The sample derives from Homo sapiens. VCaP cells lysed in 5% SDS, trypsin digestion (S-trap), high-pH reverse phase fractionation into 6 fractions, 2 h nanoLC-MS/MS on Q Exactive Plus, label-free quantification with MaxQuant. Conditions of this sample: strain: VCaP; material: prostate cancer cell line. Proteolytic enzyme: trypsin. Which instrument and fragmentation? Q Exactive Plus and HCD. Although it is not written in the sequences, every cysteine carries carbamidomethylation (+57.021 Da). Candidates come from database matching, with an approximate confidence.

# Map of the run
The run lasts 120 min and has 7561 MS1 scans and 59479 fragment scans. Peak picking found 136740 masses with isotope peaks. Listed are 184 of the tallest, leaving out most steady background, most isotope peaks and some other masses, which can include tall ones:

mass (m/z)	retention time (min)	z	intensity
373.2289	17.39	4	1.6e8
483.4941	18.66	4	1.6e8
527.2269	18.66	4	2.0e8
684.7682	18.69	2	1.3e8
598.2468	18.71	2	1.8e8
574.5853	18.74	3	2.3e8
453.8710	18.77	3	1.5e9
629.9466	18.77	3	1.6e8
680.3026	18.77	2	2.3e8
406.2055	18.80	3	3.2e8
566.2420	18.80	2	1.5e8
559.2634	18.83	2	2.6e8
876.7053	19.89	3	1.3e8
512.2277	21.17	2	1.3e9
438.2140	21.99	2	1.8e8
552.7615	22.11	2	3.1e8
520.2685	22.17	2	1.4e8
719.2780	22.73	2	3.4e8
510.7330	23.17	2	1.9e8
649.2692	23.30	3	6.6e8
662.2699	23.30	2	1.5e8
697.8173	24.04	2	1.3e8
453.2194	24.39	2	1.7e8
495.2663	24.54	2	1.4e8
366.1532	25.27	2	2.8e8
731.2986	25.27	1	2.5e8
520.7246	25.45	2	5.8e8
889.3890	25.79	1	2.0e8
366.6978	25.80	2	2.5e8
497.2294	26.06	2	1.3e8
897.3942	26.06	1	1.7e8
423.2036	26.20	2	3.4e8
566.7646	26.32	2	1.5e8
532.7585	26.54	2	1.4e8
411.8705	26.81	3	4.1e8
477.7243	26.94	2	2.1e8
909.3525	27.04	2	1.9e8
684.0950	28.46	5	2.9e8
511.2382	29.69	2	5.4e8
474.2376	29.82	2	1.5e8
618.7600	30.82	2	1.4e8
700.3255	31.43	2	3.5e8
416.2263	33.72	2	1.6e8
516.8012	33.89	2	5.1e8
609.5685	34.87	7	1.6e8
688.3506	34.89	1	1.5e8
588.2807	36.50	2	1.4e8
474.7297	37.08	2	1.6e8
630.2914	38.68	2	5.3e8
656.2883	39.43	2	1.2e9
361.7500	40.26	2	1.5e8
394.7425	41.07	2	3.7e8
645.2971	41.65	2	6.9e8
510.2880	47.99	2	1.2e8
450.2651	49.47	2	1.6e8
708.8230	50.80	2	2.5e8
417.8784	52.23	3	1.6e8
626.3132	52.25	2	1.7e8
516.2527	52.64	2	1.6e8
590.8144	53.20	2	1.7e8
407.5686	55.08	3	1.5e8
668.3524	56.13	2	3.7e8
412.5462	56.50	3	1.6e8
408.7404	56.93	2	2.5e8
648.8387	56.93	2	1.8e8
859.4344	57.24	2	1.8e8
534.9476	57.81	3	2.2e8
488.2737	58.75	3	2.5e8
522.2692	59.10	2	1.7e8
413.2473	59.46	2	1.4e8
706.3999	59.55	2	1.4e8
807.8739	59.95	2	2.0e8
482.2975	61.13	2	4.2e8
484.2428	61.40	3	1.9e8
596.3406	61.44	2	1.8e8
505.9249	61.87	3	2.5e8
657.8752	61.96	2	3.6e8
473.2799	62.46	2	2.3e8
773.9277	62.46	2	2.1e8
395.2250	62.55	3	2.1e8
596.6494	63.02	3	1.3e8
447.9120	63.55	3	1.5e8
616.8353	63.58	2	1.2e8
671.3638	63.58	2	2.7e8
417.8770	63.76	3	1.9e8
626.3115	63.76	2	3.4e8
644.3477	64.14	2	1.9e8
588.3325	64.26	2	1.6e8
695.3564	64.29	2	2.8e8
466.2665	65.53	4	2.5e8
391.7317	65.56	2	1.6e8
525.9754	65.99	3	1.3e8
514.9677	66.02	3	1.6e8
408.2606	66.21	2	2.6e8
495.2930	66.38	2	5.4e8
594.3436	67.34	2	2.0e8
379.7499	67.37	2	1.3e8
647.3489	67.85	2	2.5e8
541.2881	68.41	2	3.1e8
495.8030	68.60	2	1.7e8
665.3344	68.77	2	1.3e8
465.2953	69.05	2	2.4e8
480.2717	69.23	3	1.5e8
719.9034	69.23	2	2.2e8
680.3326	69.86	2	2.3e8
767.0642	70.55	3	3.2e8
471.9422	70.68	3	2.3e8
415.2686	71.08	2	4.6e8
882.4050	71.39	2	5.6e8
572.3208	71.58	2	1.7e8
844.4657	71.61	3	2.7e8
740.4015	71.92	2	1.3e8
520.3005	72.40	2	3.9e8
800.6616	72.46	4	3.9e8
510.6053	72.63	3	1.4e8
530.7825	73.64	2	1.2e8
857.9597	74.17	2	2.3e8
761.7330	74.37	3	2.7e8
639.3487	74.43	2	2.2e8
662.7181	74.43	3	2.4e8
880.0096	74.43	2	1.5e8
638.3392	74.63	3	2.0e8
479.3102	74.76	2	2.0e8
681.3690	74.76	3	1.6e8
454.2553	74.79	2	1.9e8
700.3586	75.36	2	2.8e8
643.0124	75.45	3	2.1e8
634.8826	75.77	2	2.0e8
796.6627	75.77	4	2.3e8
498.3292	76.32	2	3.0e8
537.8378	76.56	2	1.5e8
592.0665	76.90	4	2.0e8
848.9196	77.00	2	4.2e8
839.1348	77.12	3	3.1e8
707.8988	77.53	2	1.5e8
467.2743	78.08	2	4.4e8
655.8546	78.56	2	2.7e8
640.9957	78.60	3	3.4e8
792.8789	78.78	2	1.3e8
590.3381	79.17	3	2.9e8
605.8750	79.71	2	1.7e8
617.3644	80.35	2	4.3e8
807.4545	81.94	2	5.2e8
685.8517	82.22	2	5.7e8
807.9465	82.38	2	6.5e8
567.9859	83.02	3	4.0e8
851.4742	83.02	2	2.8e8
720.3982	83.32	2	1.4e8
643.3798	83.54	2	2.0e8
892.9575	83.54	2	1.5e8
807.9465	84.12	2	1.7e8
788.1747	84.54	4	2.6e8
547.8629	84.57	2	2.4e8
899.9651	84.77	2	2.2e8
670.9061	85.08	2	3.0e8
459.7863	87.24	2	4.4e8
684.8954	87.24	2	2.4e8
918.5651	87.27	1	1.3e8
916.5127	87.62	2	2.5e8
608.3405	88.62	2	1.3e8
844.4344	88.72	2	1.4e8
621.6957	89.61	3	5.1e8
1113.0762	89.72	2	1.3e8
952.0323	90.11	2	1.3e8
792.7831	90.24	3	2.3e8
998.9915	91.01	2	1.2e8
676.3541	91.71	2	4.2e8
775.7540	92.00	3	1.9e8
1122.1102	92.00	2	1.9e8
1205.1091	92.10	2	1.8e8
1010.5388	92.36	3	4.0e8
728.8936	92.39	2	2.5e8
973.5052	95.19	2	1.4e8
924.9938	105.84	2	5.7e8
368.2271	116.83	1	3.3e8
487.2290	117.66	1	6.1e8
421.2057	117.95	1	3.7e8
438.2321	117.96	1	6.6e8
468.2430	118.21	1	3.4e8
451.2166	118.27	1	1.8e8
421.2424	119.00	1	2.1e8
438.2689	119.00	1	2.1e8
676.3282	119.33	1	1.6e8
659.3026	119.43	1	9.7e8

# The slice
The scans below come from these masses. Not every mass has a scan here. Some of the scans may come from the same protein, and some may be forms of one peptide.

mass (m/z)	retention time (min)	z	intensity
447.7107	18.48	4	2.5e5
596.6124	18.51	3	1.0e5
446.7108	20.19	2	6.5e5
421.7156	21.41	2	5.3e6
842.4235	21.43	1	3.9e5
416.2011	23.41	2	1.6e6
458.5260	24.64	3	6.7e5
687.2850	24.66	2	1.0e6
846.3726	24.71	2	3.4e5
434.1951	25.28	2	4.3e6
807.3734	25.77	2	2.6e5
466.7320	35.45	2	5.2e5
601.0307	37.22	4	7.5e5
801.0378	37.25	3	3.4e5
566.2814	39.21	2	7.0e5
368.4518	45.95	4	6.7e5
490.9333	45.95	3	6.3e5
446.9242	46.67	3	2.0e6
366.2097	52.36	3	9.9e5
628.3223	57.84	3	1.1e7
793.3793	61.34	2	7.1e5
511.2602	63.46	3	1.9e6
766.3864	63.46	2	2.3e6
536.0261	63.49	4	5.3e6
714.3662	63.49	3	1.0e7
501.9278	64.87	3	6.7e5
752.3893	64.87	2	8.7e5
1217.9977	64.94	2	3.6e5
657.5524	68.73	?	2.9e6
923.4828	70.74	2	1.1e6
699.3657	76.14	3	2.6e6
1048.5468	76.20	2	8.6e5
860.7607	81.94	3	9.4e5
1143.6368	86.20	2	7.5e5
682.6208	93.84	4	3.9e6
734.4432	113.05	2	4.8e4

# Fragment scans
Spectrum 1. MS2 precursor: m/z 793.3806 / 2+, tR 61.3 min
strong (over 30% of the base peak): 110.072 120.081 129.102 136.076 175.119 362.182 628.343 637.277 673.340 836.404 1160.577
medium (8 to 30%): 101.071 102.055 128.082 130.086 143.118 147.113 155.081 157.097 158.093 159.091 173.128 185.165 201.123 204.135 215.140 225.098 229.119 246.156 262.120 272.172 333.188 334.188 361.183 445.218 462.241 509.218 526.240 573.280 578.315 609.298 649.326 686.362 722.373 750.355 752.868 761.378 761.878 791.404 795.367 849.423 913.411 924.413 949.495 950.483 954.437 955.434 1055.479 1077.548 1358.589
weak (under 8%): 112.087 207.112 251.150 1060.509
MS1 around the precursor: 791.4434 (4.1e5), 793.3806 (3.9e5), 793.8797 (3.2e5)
Possible sequences:
* [Gln->pyro-Glu]-QLHM[Oxidation]QLYPGWSAR (confident)
From: Lymphoid enhancer-binding factor 1 (LEF1, Q9UJU2) (or a close relative)
Assigned peaks: 101.071: immonium Q, 110.072: immonium H, 112.087: immonium R-17, 136.076: immonium Y, 155.081: internal PG, 158.093: y1-17, 159.091: immonium W, 175.119: y1, 207.112: b2-18, 246.156: y2, 251.150: internal LH, 333.188: y3, 334.188: a3, 362.182: b3, 445.218: b4-64, 509.218: b4, 526.240: internal LHM[Oxidation]Q, 573.280: b5-64, 637.277: b5, 673.340: y6, 686.362: b6-64, 750.355: b6, 761.378: precursor-64^2, 761.878: precursor-64^2 13C, 836.404: y7, 849.423: b7-64, 949.495: y8, 1077.548: y9, 1160.577: y10-64

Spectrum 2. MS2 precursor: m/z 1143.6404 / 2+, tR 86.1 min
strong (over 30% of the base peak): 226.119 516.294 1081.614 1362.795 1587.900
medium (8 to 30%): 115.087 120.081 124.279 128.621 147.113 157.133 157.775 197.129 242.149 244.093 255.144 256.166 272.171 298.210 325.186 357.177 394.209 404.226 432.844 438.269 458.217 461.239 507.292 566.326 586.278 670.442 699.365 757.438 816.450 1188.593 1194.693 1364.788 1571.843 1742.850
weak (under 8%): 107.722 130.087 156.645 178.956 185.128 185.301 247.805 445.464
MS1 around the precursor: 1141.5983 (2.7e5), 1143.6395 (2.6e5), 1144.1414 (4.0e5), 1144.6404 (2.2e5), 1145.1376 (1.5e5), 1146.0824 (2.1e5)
Possible sequences:
* ALLQDSAPQPALPQVQIPFPR (probable)
From: Mitotic deacetylase-associated SANT domain protein (MIDEAS, Q6PJG2)
Assigned peaks: 120.081: immonium F, 157.133: a2, 185.128: b2, 226.119: internal PQ, 242.149: internal LQ, 244.093: internal QD, 255.144: y2-17, 272.171: y2, 298.210: b3, 325.186: internal PQV, 357.177: internal LQD, 394.209: internal APQP, 438.269: internal LPQV, 507.292: internal PQPAL, 516.294: y4, 566.326: internal PQVQI, 699.365: b7, 757.438: y6, 1081.614: y9, 1194.693: y10, 1362.795: y12, 1587.900: y14

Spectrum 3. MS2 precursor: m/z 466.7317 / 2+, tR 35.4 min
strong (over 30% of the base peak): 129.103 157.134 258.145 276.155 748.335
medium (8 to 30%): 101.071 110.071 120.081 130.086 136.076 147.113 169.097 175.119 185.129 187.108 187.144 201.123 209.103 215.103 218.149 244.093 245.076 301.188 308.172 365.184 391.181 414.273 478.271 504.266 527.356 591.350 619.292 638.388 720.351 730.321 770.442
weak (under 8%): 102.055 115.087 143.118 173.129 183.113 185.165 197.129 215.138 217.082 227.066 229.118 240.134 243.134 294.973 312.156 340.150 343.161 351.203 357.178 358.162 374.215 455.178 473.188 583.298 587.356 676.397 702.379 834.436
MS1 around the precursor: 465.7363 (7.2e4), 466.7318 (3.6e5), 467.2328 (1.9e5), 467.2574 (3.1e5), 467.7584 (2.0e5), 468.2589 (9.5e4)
Possible sequences:
* ALEDIDEK (confident)
From: Nesprin-2 (SYNE2, Q8WXH0)
Assigned peaks: 102.055: immonium E, 129.103: y1-18, 130.086: y1-17, 147.113: y1, 157.134: a2, 185.129: b2, 201.123: internal DI-28, 215.138: internal LE-28, 217.082: internal ED-28, 227.066: internal ED-18, 229.118: internal DI, 243.134: internal LE, 245.076: internal ED, 258.145: y2-18, 276.155: y2, 340.150: internal LED-18, 358.162: internal LED, 391.181: y3, 473.188: internal EDID, 504.266: y4, 619.292: y5, 730.321: y6-18, 748.335: y6

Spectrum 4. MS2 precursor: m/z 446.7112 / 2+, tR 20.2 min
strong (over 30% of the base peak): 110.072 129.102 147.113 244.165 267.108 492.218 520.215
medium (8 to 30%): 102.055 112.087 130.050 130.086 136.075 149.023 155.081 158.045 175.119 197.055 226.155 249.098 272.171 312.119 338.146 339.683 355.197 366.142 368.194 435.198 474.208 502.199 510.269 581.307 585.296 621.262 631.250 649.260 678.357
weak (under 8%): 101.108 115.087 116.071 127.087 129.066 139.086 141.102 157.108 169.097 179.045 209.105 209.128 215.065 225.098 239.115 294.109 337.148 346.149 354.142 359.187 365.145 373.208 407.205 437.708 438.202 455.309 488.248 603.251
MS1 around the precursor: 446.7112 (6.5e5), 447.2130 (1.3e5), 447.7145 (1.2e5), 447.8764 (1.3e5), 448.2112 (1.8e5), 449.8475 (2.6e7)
Possible sequences:
* [Formyl]-EGPAHEPK (probable)
From: Double-stranded RNA-specific adenosine deaminase (ADAR, P55265)
Assigned peaks: 101.108: immonium K, 102.055: immonium E, 110.072: immonium H, 127.087: internal GP-28, 129.102: y1-18, 130.050: a1, 130.086: y1-17, 141.102: internal PA-28, 147.113: y1, 155.081: internal GP, 158.045: b1, 169.097: internal PA, 197.055: b2-18, 209.105: internal AH, 215.065: b2, 226.155: y2-18, 239.115: internal HE-28, 244.165: y2, 249.098: internal HE-18, 267.108: internal HE, 294.109: b3-18, 312.119: b3, 338.146: internal AHE, 339.683: y6^2, 355.197: y3-18, 359.187: y7-18^2, 365.145: b4-18, 368.194: y7^2, 373.208: y3, 435.198: internal PAHE, 437.708: precursor-18^2, 438.202: precursor-17^2, 492.218: a5, 502.199: b5-18, 510.269: y4, 520.215: b5, 581.307: y5, 621.262: a6, 631.250: b6-18, 649.260: b6, 678.357: y6

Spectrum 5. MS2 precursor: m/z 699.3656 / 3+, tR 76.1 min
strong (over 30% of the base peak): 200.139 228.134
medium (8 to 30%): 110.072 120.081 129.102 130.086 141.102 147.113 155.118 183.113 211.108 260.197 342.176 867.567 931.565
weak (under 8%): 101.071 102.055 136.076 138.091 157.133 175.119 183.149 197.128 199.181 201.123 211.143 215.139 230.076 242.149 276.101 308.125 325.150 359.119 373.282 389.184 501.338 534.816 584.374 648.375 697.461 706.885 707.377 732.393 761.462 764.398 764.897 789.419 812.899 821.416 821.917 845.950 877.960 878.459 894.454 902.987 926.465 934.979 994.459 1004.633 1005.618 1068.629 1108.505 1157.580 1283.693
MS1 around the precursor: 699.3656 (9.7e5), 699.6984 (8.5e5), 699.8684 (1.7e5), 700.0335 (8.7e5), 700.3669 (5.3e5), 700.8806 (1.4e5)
Possible sequences:
* NLNLNDESQHGLLM[Oxidation]QLLK (confident)
From: Exportin-7 (XPO7, Q9UIA9)
Assigned peaks: 101.071: immonium Q, 102.055: immonium E, 110.072: immonium H, 129.102: y1-18, 130.086: y1-17, 147.113: y1, 200.139: a2, 211.108: b2-17, 228.134: b2, 230.076: internal ND, 242.149: internal QL, 260.197: y2, 276.101: internal M[Oxidation]Q, 325.150: b3-17, 342.176: b3, 359.119: internal NDE, 373.282: y3, 389.184: internal LM[Oxidation]Q, 501.338: y4, 534.816: y9^2, 584.374: y5-64, 648.375: y5, 697.461: y6-64, 706.885: y12^2, 732.393: y13-64^2, 761.462: y6, 764.398: y13^2, 764.897: y13^2 13C, 789.419: y14-64^2, 812.899: y14-17^2, 821.416: y14^2, 821.917: y14^2 13C, 867.567: y8-64, 877.960: y15^2, 878.459: y15^2 13C, 902.987: y16-64^2, 926.465: y16-17^2, 931.565: y8, 934.979: y16^2, 1068.629: y9

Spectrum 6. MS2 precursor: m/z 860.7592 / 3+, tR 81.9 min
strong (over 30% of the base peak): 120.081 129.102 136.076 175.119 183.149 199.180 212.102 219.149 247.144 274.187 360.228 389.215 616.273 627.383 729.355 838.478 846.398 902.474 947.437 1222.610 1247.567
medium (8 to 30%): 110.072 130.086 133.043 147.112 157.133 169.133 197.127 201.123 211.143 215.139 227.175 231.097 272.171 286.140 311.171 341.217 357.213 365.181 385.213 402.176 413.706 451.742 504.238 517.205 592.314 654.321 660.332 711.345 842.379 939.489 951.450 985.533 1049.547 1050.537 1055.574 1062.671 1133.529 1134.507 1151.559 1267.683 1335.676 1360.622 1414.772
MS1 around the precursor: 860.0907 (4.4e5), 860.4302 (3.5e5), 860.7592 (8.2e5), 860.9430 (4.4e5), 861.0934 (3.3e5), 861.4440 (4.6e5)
Possible sequences: unassigned

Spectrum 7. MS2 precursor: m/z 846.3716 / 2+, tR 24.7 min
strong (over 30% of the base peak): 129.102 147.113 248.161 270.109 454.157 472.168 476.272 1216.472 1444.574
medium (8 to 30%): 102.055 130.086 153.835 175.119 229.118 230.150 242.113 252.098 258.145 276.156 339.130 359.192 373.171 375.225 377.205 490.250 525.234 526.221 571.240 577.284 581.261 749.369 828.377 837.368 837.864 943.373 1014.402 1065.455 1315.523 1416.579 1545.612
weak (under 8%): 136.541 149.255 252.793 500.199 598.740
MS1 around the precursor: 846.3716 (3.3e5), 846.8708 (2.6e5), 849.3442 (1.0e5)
Possible sequences:
* [Gln->pyro-Glu]-QREENSSEASDVETK (confident)
From: Nesprin-2 (SYNE2, Q8WXH0)
Assigned peaks: 102.055: immonium E, 129.102: y1-18, 130.086: y1-17, 147.113: y1, 229.118: internal VE, 230.150: y2-18, 248.161: y2, 359.192: y3-18, 373.171: internal ASDV, 377.205: y3, 476.272: y4, 526.221: b4, 749.369: y7, 837.368: precursor-18^2, 837.864: precursor-17^2, 943.373: b8, 1014.402: b9, 1216.472: b11, 1315.523: b12, 1416.579: a13, 1444.574: b13, 1545.612: b14

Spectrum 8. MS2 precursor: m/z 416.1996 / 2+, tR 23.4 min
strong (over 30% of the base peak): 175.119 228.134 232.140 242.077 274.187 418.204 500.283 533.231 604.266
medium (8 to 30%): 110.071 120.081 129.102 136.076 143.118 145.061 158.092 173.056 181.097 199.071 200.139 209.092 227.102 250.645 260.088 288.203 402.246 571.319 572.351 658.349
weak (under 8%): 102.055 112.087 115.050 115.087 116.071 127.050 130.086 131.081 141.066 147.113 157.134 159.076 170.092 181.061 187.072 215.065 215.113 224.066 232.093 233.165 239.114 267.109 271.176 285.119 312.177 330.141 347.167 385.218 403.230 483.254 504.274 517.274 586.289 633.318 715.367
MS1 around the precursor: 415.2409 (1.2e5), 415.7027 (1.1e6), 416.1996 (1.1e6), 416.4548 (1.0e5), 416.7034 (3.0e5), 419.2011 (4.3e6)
Possible sequences:
* GGIADADGR (confident)
From: Multiple PDZ domain protein (MPDZ, O75970)
Assigned peaks: 112.087: immonium R-17, 115.050: b2, 158.092: y1-17, 159.076: internal AD-28, 175.119: y1, 187.072: internal AD, 200.139: a3, 215.113: y2-17, 228.134: b3, 232.140: y2, 330.141: y3-17, 347.167: y3, 418.204: y4, 533.231: y5, 604.266: y6
Likely interfering peptide: DGSAPEVR (2+), giving 173.056: b2, 260.088: b3, 274.187: y2, 403.230: y3, 500.283: y4, 571.319: y5, 658.349: y6

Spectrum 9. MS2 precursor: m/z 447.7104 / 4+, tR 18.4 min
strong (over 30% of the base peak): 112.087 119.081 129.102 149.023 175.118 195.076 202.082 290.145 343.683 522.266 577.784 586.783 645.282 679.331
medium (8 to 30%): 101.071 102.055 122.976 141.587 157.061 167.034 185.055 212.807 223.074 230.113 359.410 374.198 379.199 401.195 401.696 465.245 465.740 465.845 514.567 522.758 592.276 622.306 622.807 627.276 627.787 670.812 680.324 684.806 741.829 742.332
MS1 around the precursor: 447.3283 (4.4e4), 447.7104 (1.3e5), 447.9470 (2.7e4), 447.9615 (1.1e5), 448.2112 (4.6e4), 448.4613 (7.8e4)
Possible sequences:
* TQSNNAENKRPEEDR (confident)
From: Serine/threonine-protein kinase MARK2 (MARK2, Q7KZI7)
Assigned peaks: 101.071: immonium Q, 102.055: immonium E, 112.087: immonium R-17, 175.118: y1, 230.113: b2, 290.145: y2, 401.195: y6^2, 465.245: y7^2, 522.266: y8^2, 577.784: y9-18^2, 586.783: y9^2, 622.306: y10^2, 622.807: y10^2 13C, 627.276: y5-18, 645.282: y5, 670.812: y11-17^2, 679.331: y11^2

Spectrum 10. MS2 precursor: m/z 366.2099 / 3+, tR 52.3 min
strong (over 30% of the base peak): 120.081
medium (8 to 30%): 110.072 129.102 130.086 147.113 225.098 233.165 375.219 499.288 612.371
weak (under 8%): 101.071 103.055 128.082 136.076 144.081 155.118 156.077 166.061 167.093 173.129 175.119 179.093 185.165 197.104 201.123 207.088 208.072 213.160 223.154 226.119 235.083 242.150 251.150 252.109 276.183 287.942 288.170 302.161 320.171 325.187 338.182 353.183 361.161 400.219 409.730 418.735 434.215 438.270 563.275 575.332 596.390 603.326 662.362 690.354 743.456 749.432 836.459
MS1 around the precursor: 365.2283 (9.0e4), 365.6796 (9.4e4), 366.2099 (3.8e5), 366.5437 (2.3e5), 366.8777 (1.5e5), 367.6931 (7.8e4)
Possible sequences:
* FLSHLVD[Dehydrated]GVK (probable)
From: Exportin-7 (XPO7, Q9UIA9)
Assigned peaks: 110.072: immonium H, 120.081: immonium F, 129.102: y1-18, 130.086: y1-17, 147.113: y1, 173.129: internal LS-28, 185.165: internal LV-28, 197.104: internal SH-28, 201.123: internal LS, 207.088: internal SH-18, 213.160: internal LV, 223.154: internal HL-28, 225.098: internal SH, 233.165: a2, 251.150: internal HL, 320.171: internal LSH-18, 338.182: internal LSH, 353.183: internal VD[Dehydrated]GV, 375.219: y7^2, 400.219: y4, 409.730: y8-18^2, 418.735: y8^2, 499.288: y5, 612.371: y6, 749.432: y7, 836.459: y8

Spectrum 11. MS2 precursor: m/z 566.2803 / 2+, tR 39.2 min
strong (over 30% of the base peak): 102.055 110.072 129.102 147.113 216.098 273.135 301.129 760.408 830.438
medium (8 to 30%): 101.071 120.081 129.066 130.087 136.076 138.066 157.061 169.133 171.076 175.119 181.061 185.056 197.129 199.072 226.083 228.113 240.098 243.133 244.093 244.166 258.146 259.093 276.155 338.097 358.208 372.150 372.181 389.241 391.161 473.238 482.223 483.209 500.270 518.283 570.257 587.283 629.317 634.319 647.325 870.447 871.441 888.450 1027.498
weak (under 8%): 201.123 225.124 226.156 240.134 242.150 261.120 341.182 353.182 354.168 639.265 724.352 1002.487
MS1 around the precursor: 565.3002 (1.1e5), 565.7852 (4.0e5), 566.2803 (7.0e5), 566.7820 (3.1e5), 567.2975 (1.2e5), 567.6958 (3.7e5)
Possible sequences:
* NEQLEEIEK (confident)
From: Nesprin-2 (SYNE2, Q8WXH0)
Assigned peaks: 101.071: immonium Q, 102.055: immonium E, 129.102: y1-18, 130.087: y1-17, 147.113: y1, 216.098: a2, 226.083: b2-18, 244.093: b2, 258.146: y2-18, 276.155: y2, 372.150: b3, 389.241: y3, 500.270: y4-18, 518.283: y4, 629.317: y5-18, 647.325: y5, 760.408: y6, 871.441: y7-17

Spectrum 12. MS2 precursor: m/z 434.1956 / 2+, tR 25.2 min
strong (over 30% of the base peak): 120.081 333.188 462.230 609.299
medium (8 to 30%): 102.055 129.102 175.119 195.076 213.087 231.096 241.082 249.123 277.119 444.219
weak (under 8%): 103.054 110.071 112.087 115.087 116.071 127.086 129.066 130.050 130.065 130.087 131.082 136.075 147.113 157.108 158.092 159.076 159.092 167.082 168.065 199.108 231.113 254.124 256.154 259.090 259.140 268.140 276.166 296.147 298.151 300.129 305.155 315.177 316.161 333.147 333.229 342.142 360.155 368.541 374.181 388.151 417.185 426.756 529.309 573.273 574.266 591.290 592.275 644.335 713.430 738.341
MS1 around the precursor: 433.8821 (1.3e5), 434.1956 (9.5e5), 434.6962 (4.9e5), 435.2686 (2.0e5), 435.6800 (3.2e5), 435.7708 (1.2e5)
Possible sequences:
* EEFEGTR (confident)
From: Nesprin-2 (SYNE2, Q8WXH0)
Assigned peaks: 102.055: a1, 112.087: immonium R-17, 120.081: immonium F, 131.082: internal GT-28, 157.108: y1-18, 158.092: y1-17, 159.076: internal GT, 175.119: y1, 231.096: a2, 241.082: b2-18, 249.123: internal EF-28, 259.090: b2, 259.140: y2-17, 276.166: y2, 277.119: internal EF, 296.147: y5-18^2, 305.155: y5^2, 315.177: y3-18, 316.161: y3-17, 333.188: y3, 388.151: b3-18, 444.219: y4-18, 462.230: y4, 591.290: y5-18, 592.275: y5-17, 609.299: y5, 738.341: y6

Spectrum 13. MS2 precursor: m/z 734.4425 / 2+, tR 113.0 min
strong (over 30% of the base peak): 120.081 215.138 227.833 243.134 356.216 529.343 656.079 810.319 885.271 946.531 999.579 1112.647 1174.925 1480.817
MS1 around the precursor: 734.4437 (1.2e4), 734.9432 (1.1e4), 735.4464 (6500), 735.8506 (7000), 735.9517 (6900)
Possible sequences:
* LELLEEVLALGLR (probable)
From: Radical S-adenosyl methionine domain-containing protein 1, mitochondrial (RSAD1, Q9HA92)
Assigned peaks: 215.138: a2, 243.134: b2, 356.216: b3, 529.343: y5, 999.579: y9

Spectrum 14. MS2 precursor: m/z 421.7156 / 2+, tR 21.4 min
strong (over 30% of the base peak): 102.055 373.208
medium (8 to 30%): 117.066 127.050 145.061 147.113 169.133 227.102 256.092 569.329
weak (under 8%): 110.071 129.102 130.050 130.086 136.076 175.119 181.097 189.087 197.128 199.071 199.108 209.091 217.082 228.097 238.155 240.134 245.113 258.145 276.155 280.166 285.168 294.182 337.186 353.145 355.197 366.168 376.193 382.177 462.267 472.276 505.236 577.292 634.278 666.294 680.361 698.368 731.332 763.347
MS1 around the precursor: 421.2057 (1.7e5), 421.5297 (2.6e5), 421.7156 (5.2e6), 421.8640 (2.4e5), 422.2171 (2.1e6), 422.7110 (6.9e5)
Possible sequences:
* GSEPVPEK (confident)
From: Stromal membrane-associated protein 2 (SMAP2, Q8WU79)
Assigned peaks: 102.055: immonium E, 117.066: a2, 127.050: b2-18, 129.102: y1-18, 130.086: y1-17, 145.061: b2, 147.113: y1, 169.133: internal PV-28, 189.087: internal SE-28, 197.128: internal PV, 199.071: internal SE-18, 199.108: internal EP-28, 209.091: internal EP-18, 217.082: internal SE, 227.102: internal EP, 256.092: b3-18, 258.145: y2-18, 276.155: y2, 285.168: y5^2, 294.182: internal PVP, 353.145: b4-18, 355.197: y3-18, 373.208: y3, 472.276: y4, 569.329: y5, 680.361: y6-18, 698.368: y6

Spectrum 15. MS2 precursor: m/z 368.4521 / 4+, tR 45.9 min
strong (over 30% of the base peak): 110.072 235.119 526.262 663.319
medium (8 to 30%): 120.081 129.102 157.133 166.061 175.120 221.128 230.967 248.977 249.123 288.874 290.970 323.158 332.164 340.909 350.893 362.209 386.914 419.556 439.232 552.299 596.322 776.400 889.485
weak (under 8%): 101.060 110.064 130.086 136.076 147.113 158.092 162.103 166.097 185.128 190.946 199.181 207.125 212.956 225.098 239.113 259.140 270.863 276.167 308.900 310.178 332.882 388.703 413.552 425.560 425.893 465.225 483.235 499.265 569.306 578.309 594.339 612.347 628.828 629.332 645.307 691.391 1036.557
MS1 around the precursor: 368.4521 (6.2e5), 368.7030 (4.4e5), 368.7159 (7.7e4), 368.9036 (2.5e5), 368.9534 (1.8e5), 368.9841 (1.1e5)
Possible sequences:
* VPHTFLIHSYTR (confident)
From: Serine/threonine-protein kinase D2 (PRKD2, Q9BZL6)
Assigned peaks: 110.072: immonium H, 120.081: immonium F, 136.076: immonium Y, 158.092: y1-17, 175.120: y1, 207.125: internal PH-28, 221.128: internal TF-28, 225.098: internal HS, 235.119: internal PH, 239.113: internal HT, 249.123: internal TF, 259.140: y2-17, 276.167: y2, 323.158: y5-18^2, 332.164: y5^2, 362.209: internal TFL, 388.703: y6^2, 425.560: y10^3, 425.893: y10^3 13C, 439.232: y3, 483.235: internal PHTF, 499.265: internal HTFL, 526.262: y4, 569.306: y9^2, 596.322: internal PHTFL, 628.828: y10-18^2, 629.332: y10-18^2 13C, 645.307: y5-18, 663.319: y5, 776.400: y6, 889.485: y7, 1036.557: y8

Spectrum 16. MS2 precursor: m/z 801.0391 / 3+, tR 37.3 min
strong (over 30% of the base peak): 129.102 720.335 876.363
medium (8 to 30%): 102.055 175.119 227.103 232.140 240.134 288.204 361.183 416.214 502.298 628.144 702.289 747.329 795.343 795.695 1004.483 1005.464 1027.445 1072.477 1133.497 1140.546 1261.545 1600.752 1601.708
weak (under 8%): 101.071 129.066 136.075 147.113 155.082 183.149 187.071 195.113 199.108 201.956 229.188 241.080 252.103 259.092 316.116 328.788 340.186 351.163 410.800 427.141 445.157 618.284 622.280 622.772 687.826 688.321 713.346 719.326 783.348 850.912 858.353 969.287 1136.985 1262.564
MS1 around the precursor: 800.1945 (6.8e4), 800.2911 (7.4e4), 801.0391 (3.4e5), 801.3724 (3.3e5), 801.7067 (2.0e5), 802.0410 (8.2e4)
Possible sequences:
* KEGEEEVPEIQEKEEQEEGR (confident)
From: Mitotic deacetylase-associated SANT domain protein (MIDEAS, Q6PJG2)
Assigned peaks: 101.071: immonium Q, 102.055: immonium E, 175.119: y1, 232.140: y2, 240.134: b2-18, 316.116: internal EGE, 340.186: internal PEI, 361.183: y3, 445.157: internal EGEE, 618.284: y5, 622.280: y10-18^2, 622.772: y10-17^2, 687.826: y11^2, 702.289: b6, 747.329: y6, 783.348: b7-18, 858.353: y7-18, 876.363: y7, 1004.483: y8, 1027.445: b9, 1072.477: y18^2, 1133.497: y9, 1136.985: y19^2, 1140.546: b10, 1261.545: y10, 1600.752: y13

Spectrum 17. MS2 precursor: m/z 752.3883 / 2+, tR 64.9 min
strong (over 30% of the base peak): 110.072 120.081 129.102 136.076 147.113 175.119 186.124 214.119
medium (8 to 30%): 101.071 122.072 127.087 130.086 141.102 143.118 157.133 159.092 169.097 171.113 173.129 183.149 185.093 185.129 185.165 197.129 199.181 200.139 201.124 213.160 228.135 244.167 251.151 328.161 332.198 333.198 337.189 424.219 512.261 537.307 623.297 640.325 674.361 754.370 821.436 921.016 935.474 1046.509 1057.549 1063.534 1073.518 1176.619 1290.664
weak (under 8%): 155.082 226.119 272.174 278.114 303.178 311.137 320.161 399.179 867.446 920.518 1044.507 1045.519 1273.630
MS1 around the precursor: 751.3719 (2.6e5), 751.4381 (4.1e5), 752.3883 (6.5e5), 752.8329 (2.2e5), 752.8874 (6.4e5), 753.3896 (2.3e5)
Possible sequences:
* NVNIQNFHISW[Trp->Kynurenin]K (probable)
From: Alpha-actinin-1 (ACTN1, P12814)
Assigned peaks: 101.071: immonium Q, 110.072: immonium H, 120.081: immonium F, 129.102: y1-18, 130.086: y1-17, 147.113: y1, 159.092: immonium W, 173.129: internal IS-28, 186.124: a2, 200.139: internal NI-28, 201.124: internal IS, 214.119: b2, 228.135: internal NI, 251.151: internal HI, 278.114: internal SW[Trp->Kynurenin], 311.137: b3-17, 320.161: y2-17, 328.161: b3, 337.189: y2, 399.179: internal NFH, 424.219: y3, 512.261: internal NFHI, 537.307: y4, 674.361: y5, 821.436: y6, 935.474: y7, 1045.519: y8-18, 1046.509: y8-17, 1063.534: y8, 1176.619: y9, 1273.630: y10-17, 1290.664: y10

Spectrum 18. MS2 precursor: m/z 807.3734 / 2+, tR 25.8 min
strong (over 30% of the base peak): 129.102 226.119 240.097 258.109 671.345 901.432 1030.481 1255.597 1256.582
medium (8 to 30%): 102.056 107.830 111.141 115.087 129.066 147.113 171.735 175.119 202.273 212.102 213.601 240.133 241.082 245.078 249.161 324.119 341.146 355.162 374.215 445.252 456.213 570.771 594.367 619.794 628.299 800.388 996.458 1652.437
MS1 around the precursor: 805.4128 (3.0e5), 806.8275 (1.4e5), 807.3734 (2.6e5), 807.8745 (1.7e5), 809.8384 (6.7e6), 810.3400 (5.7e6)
Possible sequences:
* EQTPQETEPEAAQR (confident)
From: Ras and Rab interactor-like protein (RINL, Q6ZS11)
Assigned peaks: 102.056: a1, 175.119: y1, 226.119: internal PQ, 240.097: b2-18, 241.082: b2-17, 258.109: b2, 341.146: b3-18, 355.162: internal PQE, 374.215: y3, 445.252: y4, 456.213: b4, 570.771: y10-18^2, 619.794: y11-17^2, 628.299: y11^2, 671.345: y6, 800.388: y7, 901.432: y8, 1030.481: y9, 1255.597: y11

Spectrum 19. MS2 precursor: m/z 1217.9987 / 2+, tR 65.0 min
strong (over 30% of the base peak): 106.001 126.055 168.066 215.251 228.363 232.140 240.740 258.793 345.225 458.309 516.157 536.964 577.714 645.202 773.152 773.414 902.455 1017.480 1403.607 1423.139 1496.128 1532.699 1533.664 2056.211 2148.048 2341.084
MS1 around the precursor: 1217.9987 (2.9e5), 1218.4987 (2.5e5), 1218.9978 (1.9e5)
Possible sequences: not identified

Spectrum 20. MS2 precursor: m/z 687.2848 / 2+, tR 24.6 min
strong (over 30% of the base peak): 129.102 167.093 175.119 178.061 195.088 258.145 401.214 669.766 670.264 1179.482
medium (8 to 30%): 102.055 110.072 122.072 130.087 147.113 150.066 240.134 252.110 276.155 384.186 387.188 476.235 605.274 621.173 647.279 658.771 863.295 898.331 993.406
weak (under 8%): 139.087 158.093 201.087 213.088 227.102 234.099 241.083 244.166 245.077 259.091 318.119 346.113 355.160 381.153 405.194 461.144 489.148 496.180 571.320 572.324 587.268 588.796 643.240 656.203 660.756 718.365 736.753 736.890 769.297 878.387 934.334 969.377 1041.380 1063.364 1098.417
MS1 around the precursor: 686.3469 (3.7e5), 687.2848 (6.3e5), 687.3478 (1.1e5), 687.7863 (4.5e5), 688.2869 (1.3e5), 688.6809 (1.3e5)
Possible sequences:
* GHGEDCIEAEEK (confident)
From: Nesprin-2 (SYNE2, Q8WXH0)
Assigned peaks: 102.055: immonium E, 110.072: immonium H, 129.102: y1-18, 130.087: y1-17, 147.113: y1, 167.093: a2, 195.088: b2, 201.087: internal EA, 234.099: b3-18, 241.083: internal EE-18, 245.077: internal ED, 252.110: b3, 258.145: y2-18, 259.091: internal EE, 276.155: y2, 381.153: b4, 387.188: y3-18, 405.194: y3, 476.235: y4, 496.180: b5, 587.268: y5-18, 605.274: y5, 656.203: b6, 658.771: y11^2, 718.365: y6, 769.297: b7, 878.387: y7, 898.331: b8, 969.377: b9, 993.406: y8, 1098.417: b10, 1179.482: y10

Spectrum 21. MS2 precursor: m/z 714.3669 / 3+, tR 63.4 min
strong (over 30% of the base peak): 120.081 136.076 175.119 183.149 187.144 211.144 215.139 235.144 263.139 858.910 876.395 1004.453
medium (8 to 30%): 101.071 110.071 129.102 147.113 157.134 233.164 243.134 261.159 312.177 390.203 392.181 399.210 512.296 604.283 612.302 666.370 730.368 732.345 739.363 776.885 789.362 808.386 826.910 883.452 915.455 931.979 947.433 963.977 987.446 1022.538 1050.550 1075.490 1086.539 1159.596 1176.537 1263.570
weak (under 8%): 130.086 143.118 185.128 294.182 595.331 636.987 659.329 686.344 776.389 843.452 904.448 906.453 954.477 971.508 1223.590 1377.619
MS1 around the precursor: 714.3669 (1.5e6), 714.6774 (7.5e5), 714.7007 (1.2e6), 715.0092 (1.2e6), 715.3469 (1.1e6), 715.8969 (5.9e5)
Possible sequences:
* TLPLTGSTFHDQIAM[Oxidation]LSHR (confident)
From: Double-stranded RNA-specific adenosine deaminase (ADAR, P55265)
Assigned peaks: 101.071: immonium Q, 110.071: immonium H, 120.081: immonium F, 175.119: y1, 187.144: a2, 215.139: b2, 294.182: b3-18, 312.177: y2, 399.210: y3, 512.296: y4, 595.331: y5-64, 612.302: y10^2, 659.329: y5, 666.370: y6-64, 730.368: y6, 776.389: y14-64^2, 776.885: y14-64^2 13C, 808.386: y14^2, 826.910: y15-64^2, 843.452: y7, 858.910: y15^2, 906.453: b17-18^2, 915.455: b17^2, 931.979: y17-64^2, 954.477: y8-17, 963.977: y17^2, 971.508: y8, 1022.538: y9-64, 1086.539: y9, 1159.596: y10-64, 1223.590: y10
Likely interfering peptide: YVELFLNSTAGASGGAYEHR (3+), giving 263.139: b2, 392.181: b3, 604.283: y4, 732.345: y6, 789.362: y7, 876.395: y8, 947.433: y9, 1004.453: y10, 1075.490: y11, 1176.537: y12, 1263.570: y13, 1377.619: y14

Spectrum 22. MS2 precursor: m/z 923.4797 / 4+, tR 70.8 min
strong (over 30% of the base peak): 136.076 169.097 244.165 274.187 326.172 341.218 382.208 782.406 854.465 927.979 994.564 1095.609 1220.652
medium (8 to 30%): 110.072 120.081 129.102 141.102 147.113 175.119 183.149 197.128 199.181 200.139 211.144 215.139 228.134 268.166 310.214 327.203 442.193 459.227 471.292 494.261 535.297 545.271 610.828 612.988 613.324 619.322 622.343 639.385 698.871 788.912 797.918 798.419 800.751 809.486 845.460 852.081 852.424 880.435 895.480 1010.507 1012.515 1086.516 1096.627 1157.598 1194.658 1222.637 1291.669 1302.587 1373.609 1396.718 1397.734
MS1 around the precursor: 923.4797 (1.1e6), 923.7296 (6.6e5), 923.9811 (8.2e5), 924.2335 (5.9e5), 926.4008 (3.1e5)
Possible sequences:
* NLVAHSPLTSHPAAPTLM[Oxidation]PAVNYAPLDLPGSAEPPK at M+1 (likely)
* NLVAHSPLTSHPAAPTLM[Oxidation]PAVN[Deamidated]YAPLDLPGSAEPPK (unlikely)
A deamidated peptide is hard to tell from a heavier isotope of the unmodified one.
From: Homeobox protein Hox-B13 (HOXB13, Q92826)
Assigned peaks, taking the likeliest candidate: 110.072: immonium H, 129.102: y1-18, 136.076: immonium Y, 141.102: internal PA-28, 147.113: y1, 169.097: internal PA, 183.149: internal PL-28, 197.128: internal LT-18, 200.139: a2, 211.144: internal PL, 215.139: internal LT, 228.134: b2, 244.165: y2, 268.166: internal PAV, 326.172: internal PLD, 327.203: b3, 341.218: y3, 382.208: internal PAVN, 442.193: internal PGSAE, 459.227: internal PTLM[Oxidation], 535.297: b5, 545.271: internal PAVNY, 610.828: y12^2, 619.322: b12-17^2, 698.871: b14^2, 782.406: y8, 788.912: b16-18^2, 797.918: b16^2, 798.419: b16^2 13C, 845.460: b17-18^2, 854.465: b17^2, 895.480: y9, 927.979: b18^2, 1010.507: y10, 1157.598: b11, 1220.652: y12, 1291.669: y13, 1396.718: b14, 1397.734: b14 13C

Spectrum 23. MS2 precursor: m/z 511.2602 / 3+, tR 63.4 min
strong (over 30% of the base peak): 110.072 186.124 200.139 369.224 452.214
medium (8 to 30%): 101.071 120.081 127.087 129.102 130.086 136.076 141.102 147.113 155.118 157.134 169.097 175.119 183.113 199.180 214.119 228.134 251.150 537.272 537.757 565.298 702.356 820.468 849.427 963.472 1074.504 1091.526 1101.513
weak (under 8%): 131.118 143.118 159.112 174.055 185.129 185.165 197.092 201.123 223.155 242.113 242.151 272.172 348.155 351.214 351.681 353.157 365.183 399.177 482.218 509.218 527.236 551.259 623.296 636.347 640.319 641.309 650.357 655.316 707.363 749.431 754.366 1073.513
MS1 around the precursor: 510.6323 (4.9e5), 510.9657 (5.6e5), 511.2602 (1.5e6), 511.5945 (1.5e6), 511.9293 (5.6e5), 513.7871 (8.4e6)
Against scan 17, this peptide measures about 28.00 Da heavier. The peaks in common include that scan's b2 and y1. Shifted by that mass: scan 17's y2 to 365.183, y3 to 452.214, y4 to 565.298, y5 to 702.356, y6 to 849.427.
Possible sequences:
* NVNIQNFHISW[Dioxidation]K (probable)
From: Alpha-actinin-1 (ACTN1, P12814)
Assigned peaks: 101.071: immonium Q, 110.072: immonium H, 120.081: immonium F, 129.102: y1-18, 130.086: y1-17, 147.113: y1, 183.113: internal IS-18, 186.124: a2, 197.092: b2-17, 200.139: internal NI-28, 201.123: internal IS, 214.119: b2, 223.155: internal HI-28, 228.134: internal NI, 242.151: internal IQ, 251.150: internal HI, 348.155: y2-17, 351.681: y5^2, 365.183: y2, 399.177: internal NFH, 452.214: y3, 527.236: internal QNFH, 537.757: y8-17^2, 565.298: y4, 702.356: y5, 849.427: y6, 963.472: y7, 1073.513: y8-18, 1074.504: y8-17, 1091.526: y8

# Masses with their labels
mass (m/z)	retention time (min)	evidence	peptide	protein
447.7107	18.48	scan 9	TQSNNAENKRPEEDR	MARK2
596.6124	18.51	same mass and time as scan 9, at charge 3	TQSNNAENKRPEEDR	MARK2
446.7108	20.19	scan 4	[Formyl]-EGPAHEPK	ADAR
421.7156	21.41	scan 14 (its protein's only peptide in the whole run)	GSEPVPEK	SMAP2 (rests on one peptide)
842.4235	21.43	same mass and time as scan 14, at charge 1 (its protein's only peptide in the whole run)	GSEPVPEK	SMAP2 (rests on one peptide)
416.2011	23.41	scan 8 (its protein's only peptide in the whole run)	GGIADADGR	MPDZ (rests on one peptide)
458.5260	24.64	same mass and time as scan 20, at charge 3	GHGEDCIEAEEK	SYNE2
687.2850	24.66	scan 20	GHGEDCIEAEEK	SYNE2
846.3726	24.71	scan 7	[Gln->pyro-Glu]-QREENSSEASDVETK	SYNE2
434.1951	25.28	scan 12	EEFEGTR	SYNE2
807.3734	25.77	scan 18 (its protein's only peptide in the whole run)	EQTPQETEPEAAQR	RINL (rests on one peptide)
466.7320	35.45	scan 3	ALEDIDEK	SYNE2
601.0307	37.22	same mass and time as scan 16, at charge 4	KEGEEEVPEIQEKEEQEEGR	MIDEAS
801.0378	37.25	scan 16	KEGEEEVPEIQEKEEQEEGR	MIDEAS
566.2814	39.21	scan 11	NEQLEEIEK	SYNE2
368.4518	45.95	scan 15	VPHTFLIHSYTR	PRKD2
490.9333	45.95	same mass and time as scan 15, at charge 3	VPHTFLIHSYTR	PRKD2
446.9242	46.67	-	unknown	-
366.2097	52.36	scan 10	FLSHLVD[Dehydrated]GVK	XPO7
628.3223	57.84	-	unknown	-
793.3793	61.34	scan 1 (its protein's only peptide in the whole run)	[Gln->pyro-Glu]-QLHM[Oxidation]QLYPGWSAR	LEF1 (or a close relative) (rests on one peptide)
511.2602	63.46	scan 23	NVNIQNFHISW[Dioxidation]K	ACTN1
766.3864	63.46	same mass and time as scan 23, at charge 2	NVNIQNFHISW[Dioxidation]K	ACTN1
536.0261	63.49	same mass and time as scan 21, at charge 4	TLPLTGSTFHDQIAM[Oxidation]LSHR	ADAR
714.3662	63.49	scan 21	TLPLTGSTFHDQIAM[Oxidation]LSHR	ADAR
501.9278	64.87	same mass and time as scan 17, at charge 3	NVNIQNFHISW[Trp->Kynurenin]K	ACTN1
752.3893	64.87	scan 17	NVNIQNFHISW[Trp->Kynurenin]K	ACTN1
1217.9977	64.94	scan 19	unknown	-
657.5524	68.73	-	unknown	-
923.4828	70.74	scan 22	NLVAHSPLTSHPAAPTLM[Oxidation]PAVNYAPLDLPGSAEPPK at M+1 (uncertain)	HOXB13
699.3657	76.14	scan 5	NLNLNDESQHGLLM[Oxidation]QLLK	XPO7
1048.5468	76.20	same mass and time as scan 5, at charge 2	NLNLNDESQHGLLM[Oxidation]QLLK	XPO7
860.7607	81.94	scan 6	unknown	-
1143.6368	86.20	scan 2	ALLQDSAPQPALPQVQIPFPR	MIDEAS
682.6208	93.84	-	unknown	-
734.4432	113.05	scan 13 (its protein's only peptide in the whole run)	LELLEEVLALGLR	RSAD1 (rests on one peptide)

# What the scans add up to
- Scans 2 and 16: 2 peptides of Mitotic deacetylase-associated SANT domain protein (MIDEAS, Q6PJG2). These scans cover residues 324-344 and 940-959 of its 1045 residues.
- Scans 3, 7, 11, 12 and 20: 5 peptides of Nesprin-2 (SYNE2, Q8WXH0). These scans cover residues 2452-2460, 3215-3229, 3667-3674, 6248-6254 and 6734-6745 of its 6885 residues.
- Scans 4 and 21: 2 peptides of Double-stranded RNA-specific adenosine deaminase (ADAR, P55265). These scans cover residues 638-645 and 832-850 of its 1226 residues.
- Scans 5 and 10: 2 peptides of Exportin-7 (XPO7, Q9UIA9). These scans cover residues 204-221 and 303-312 of its 1087 residues.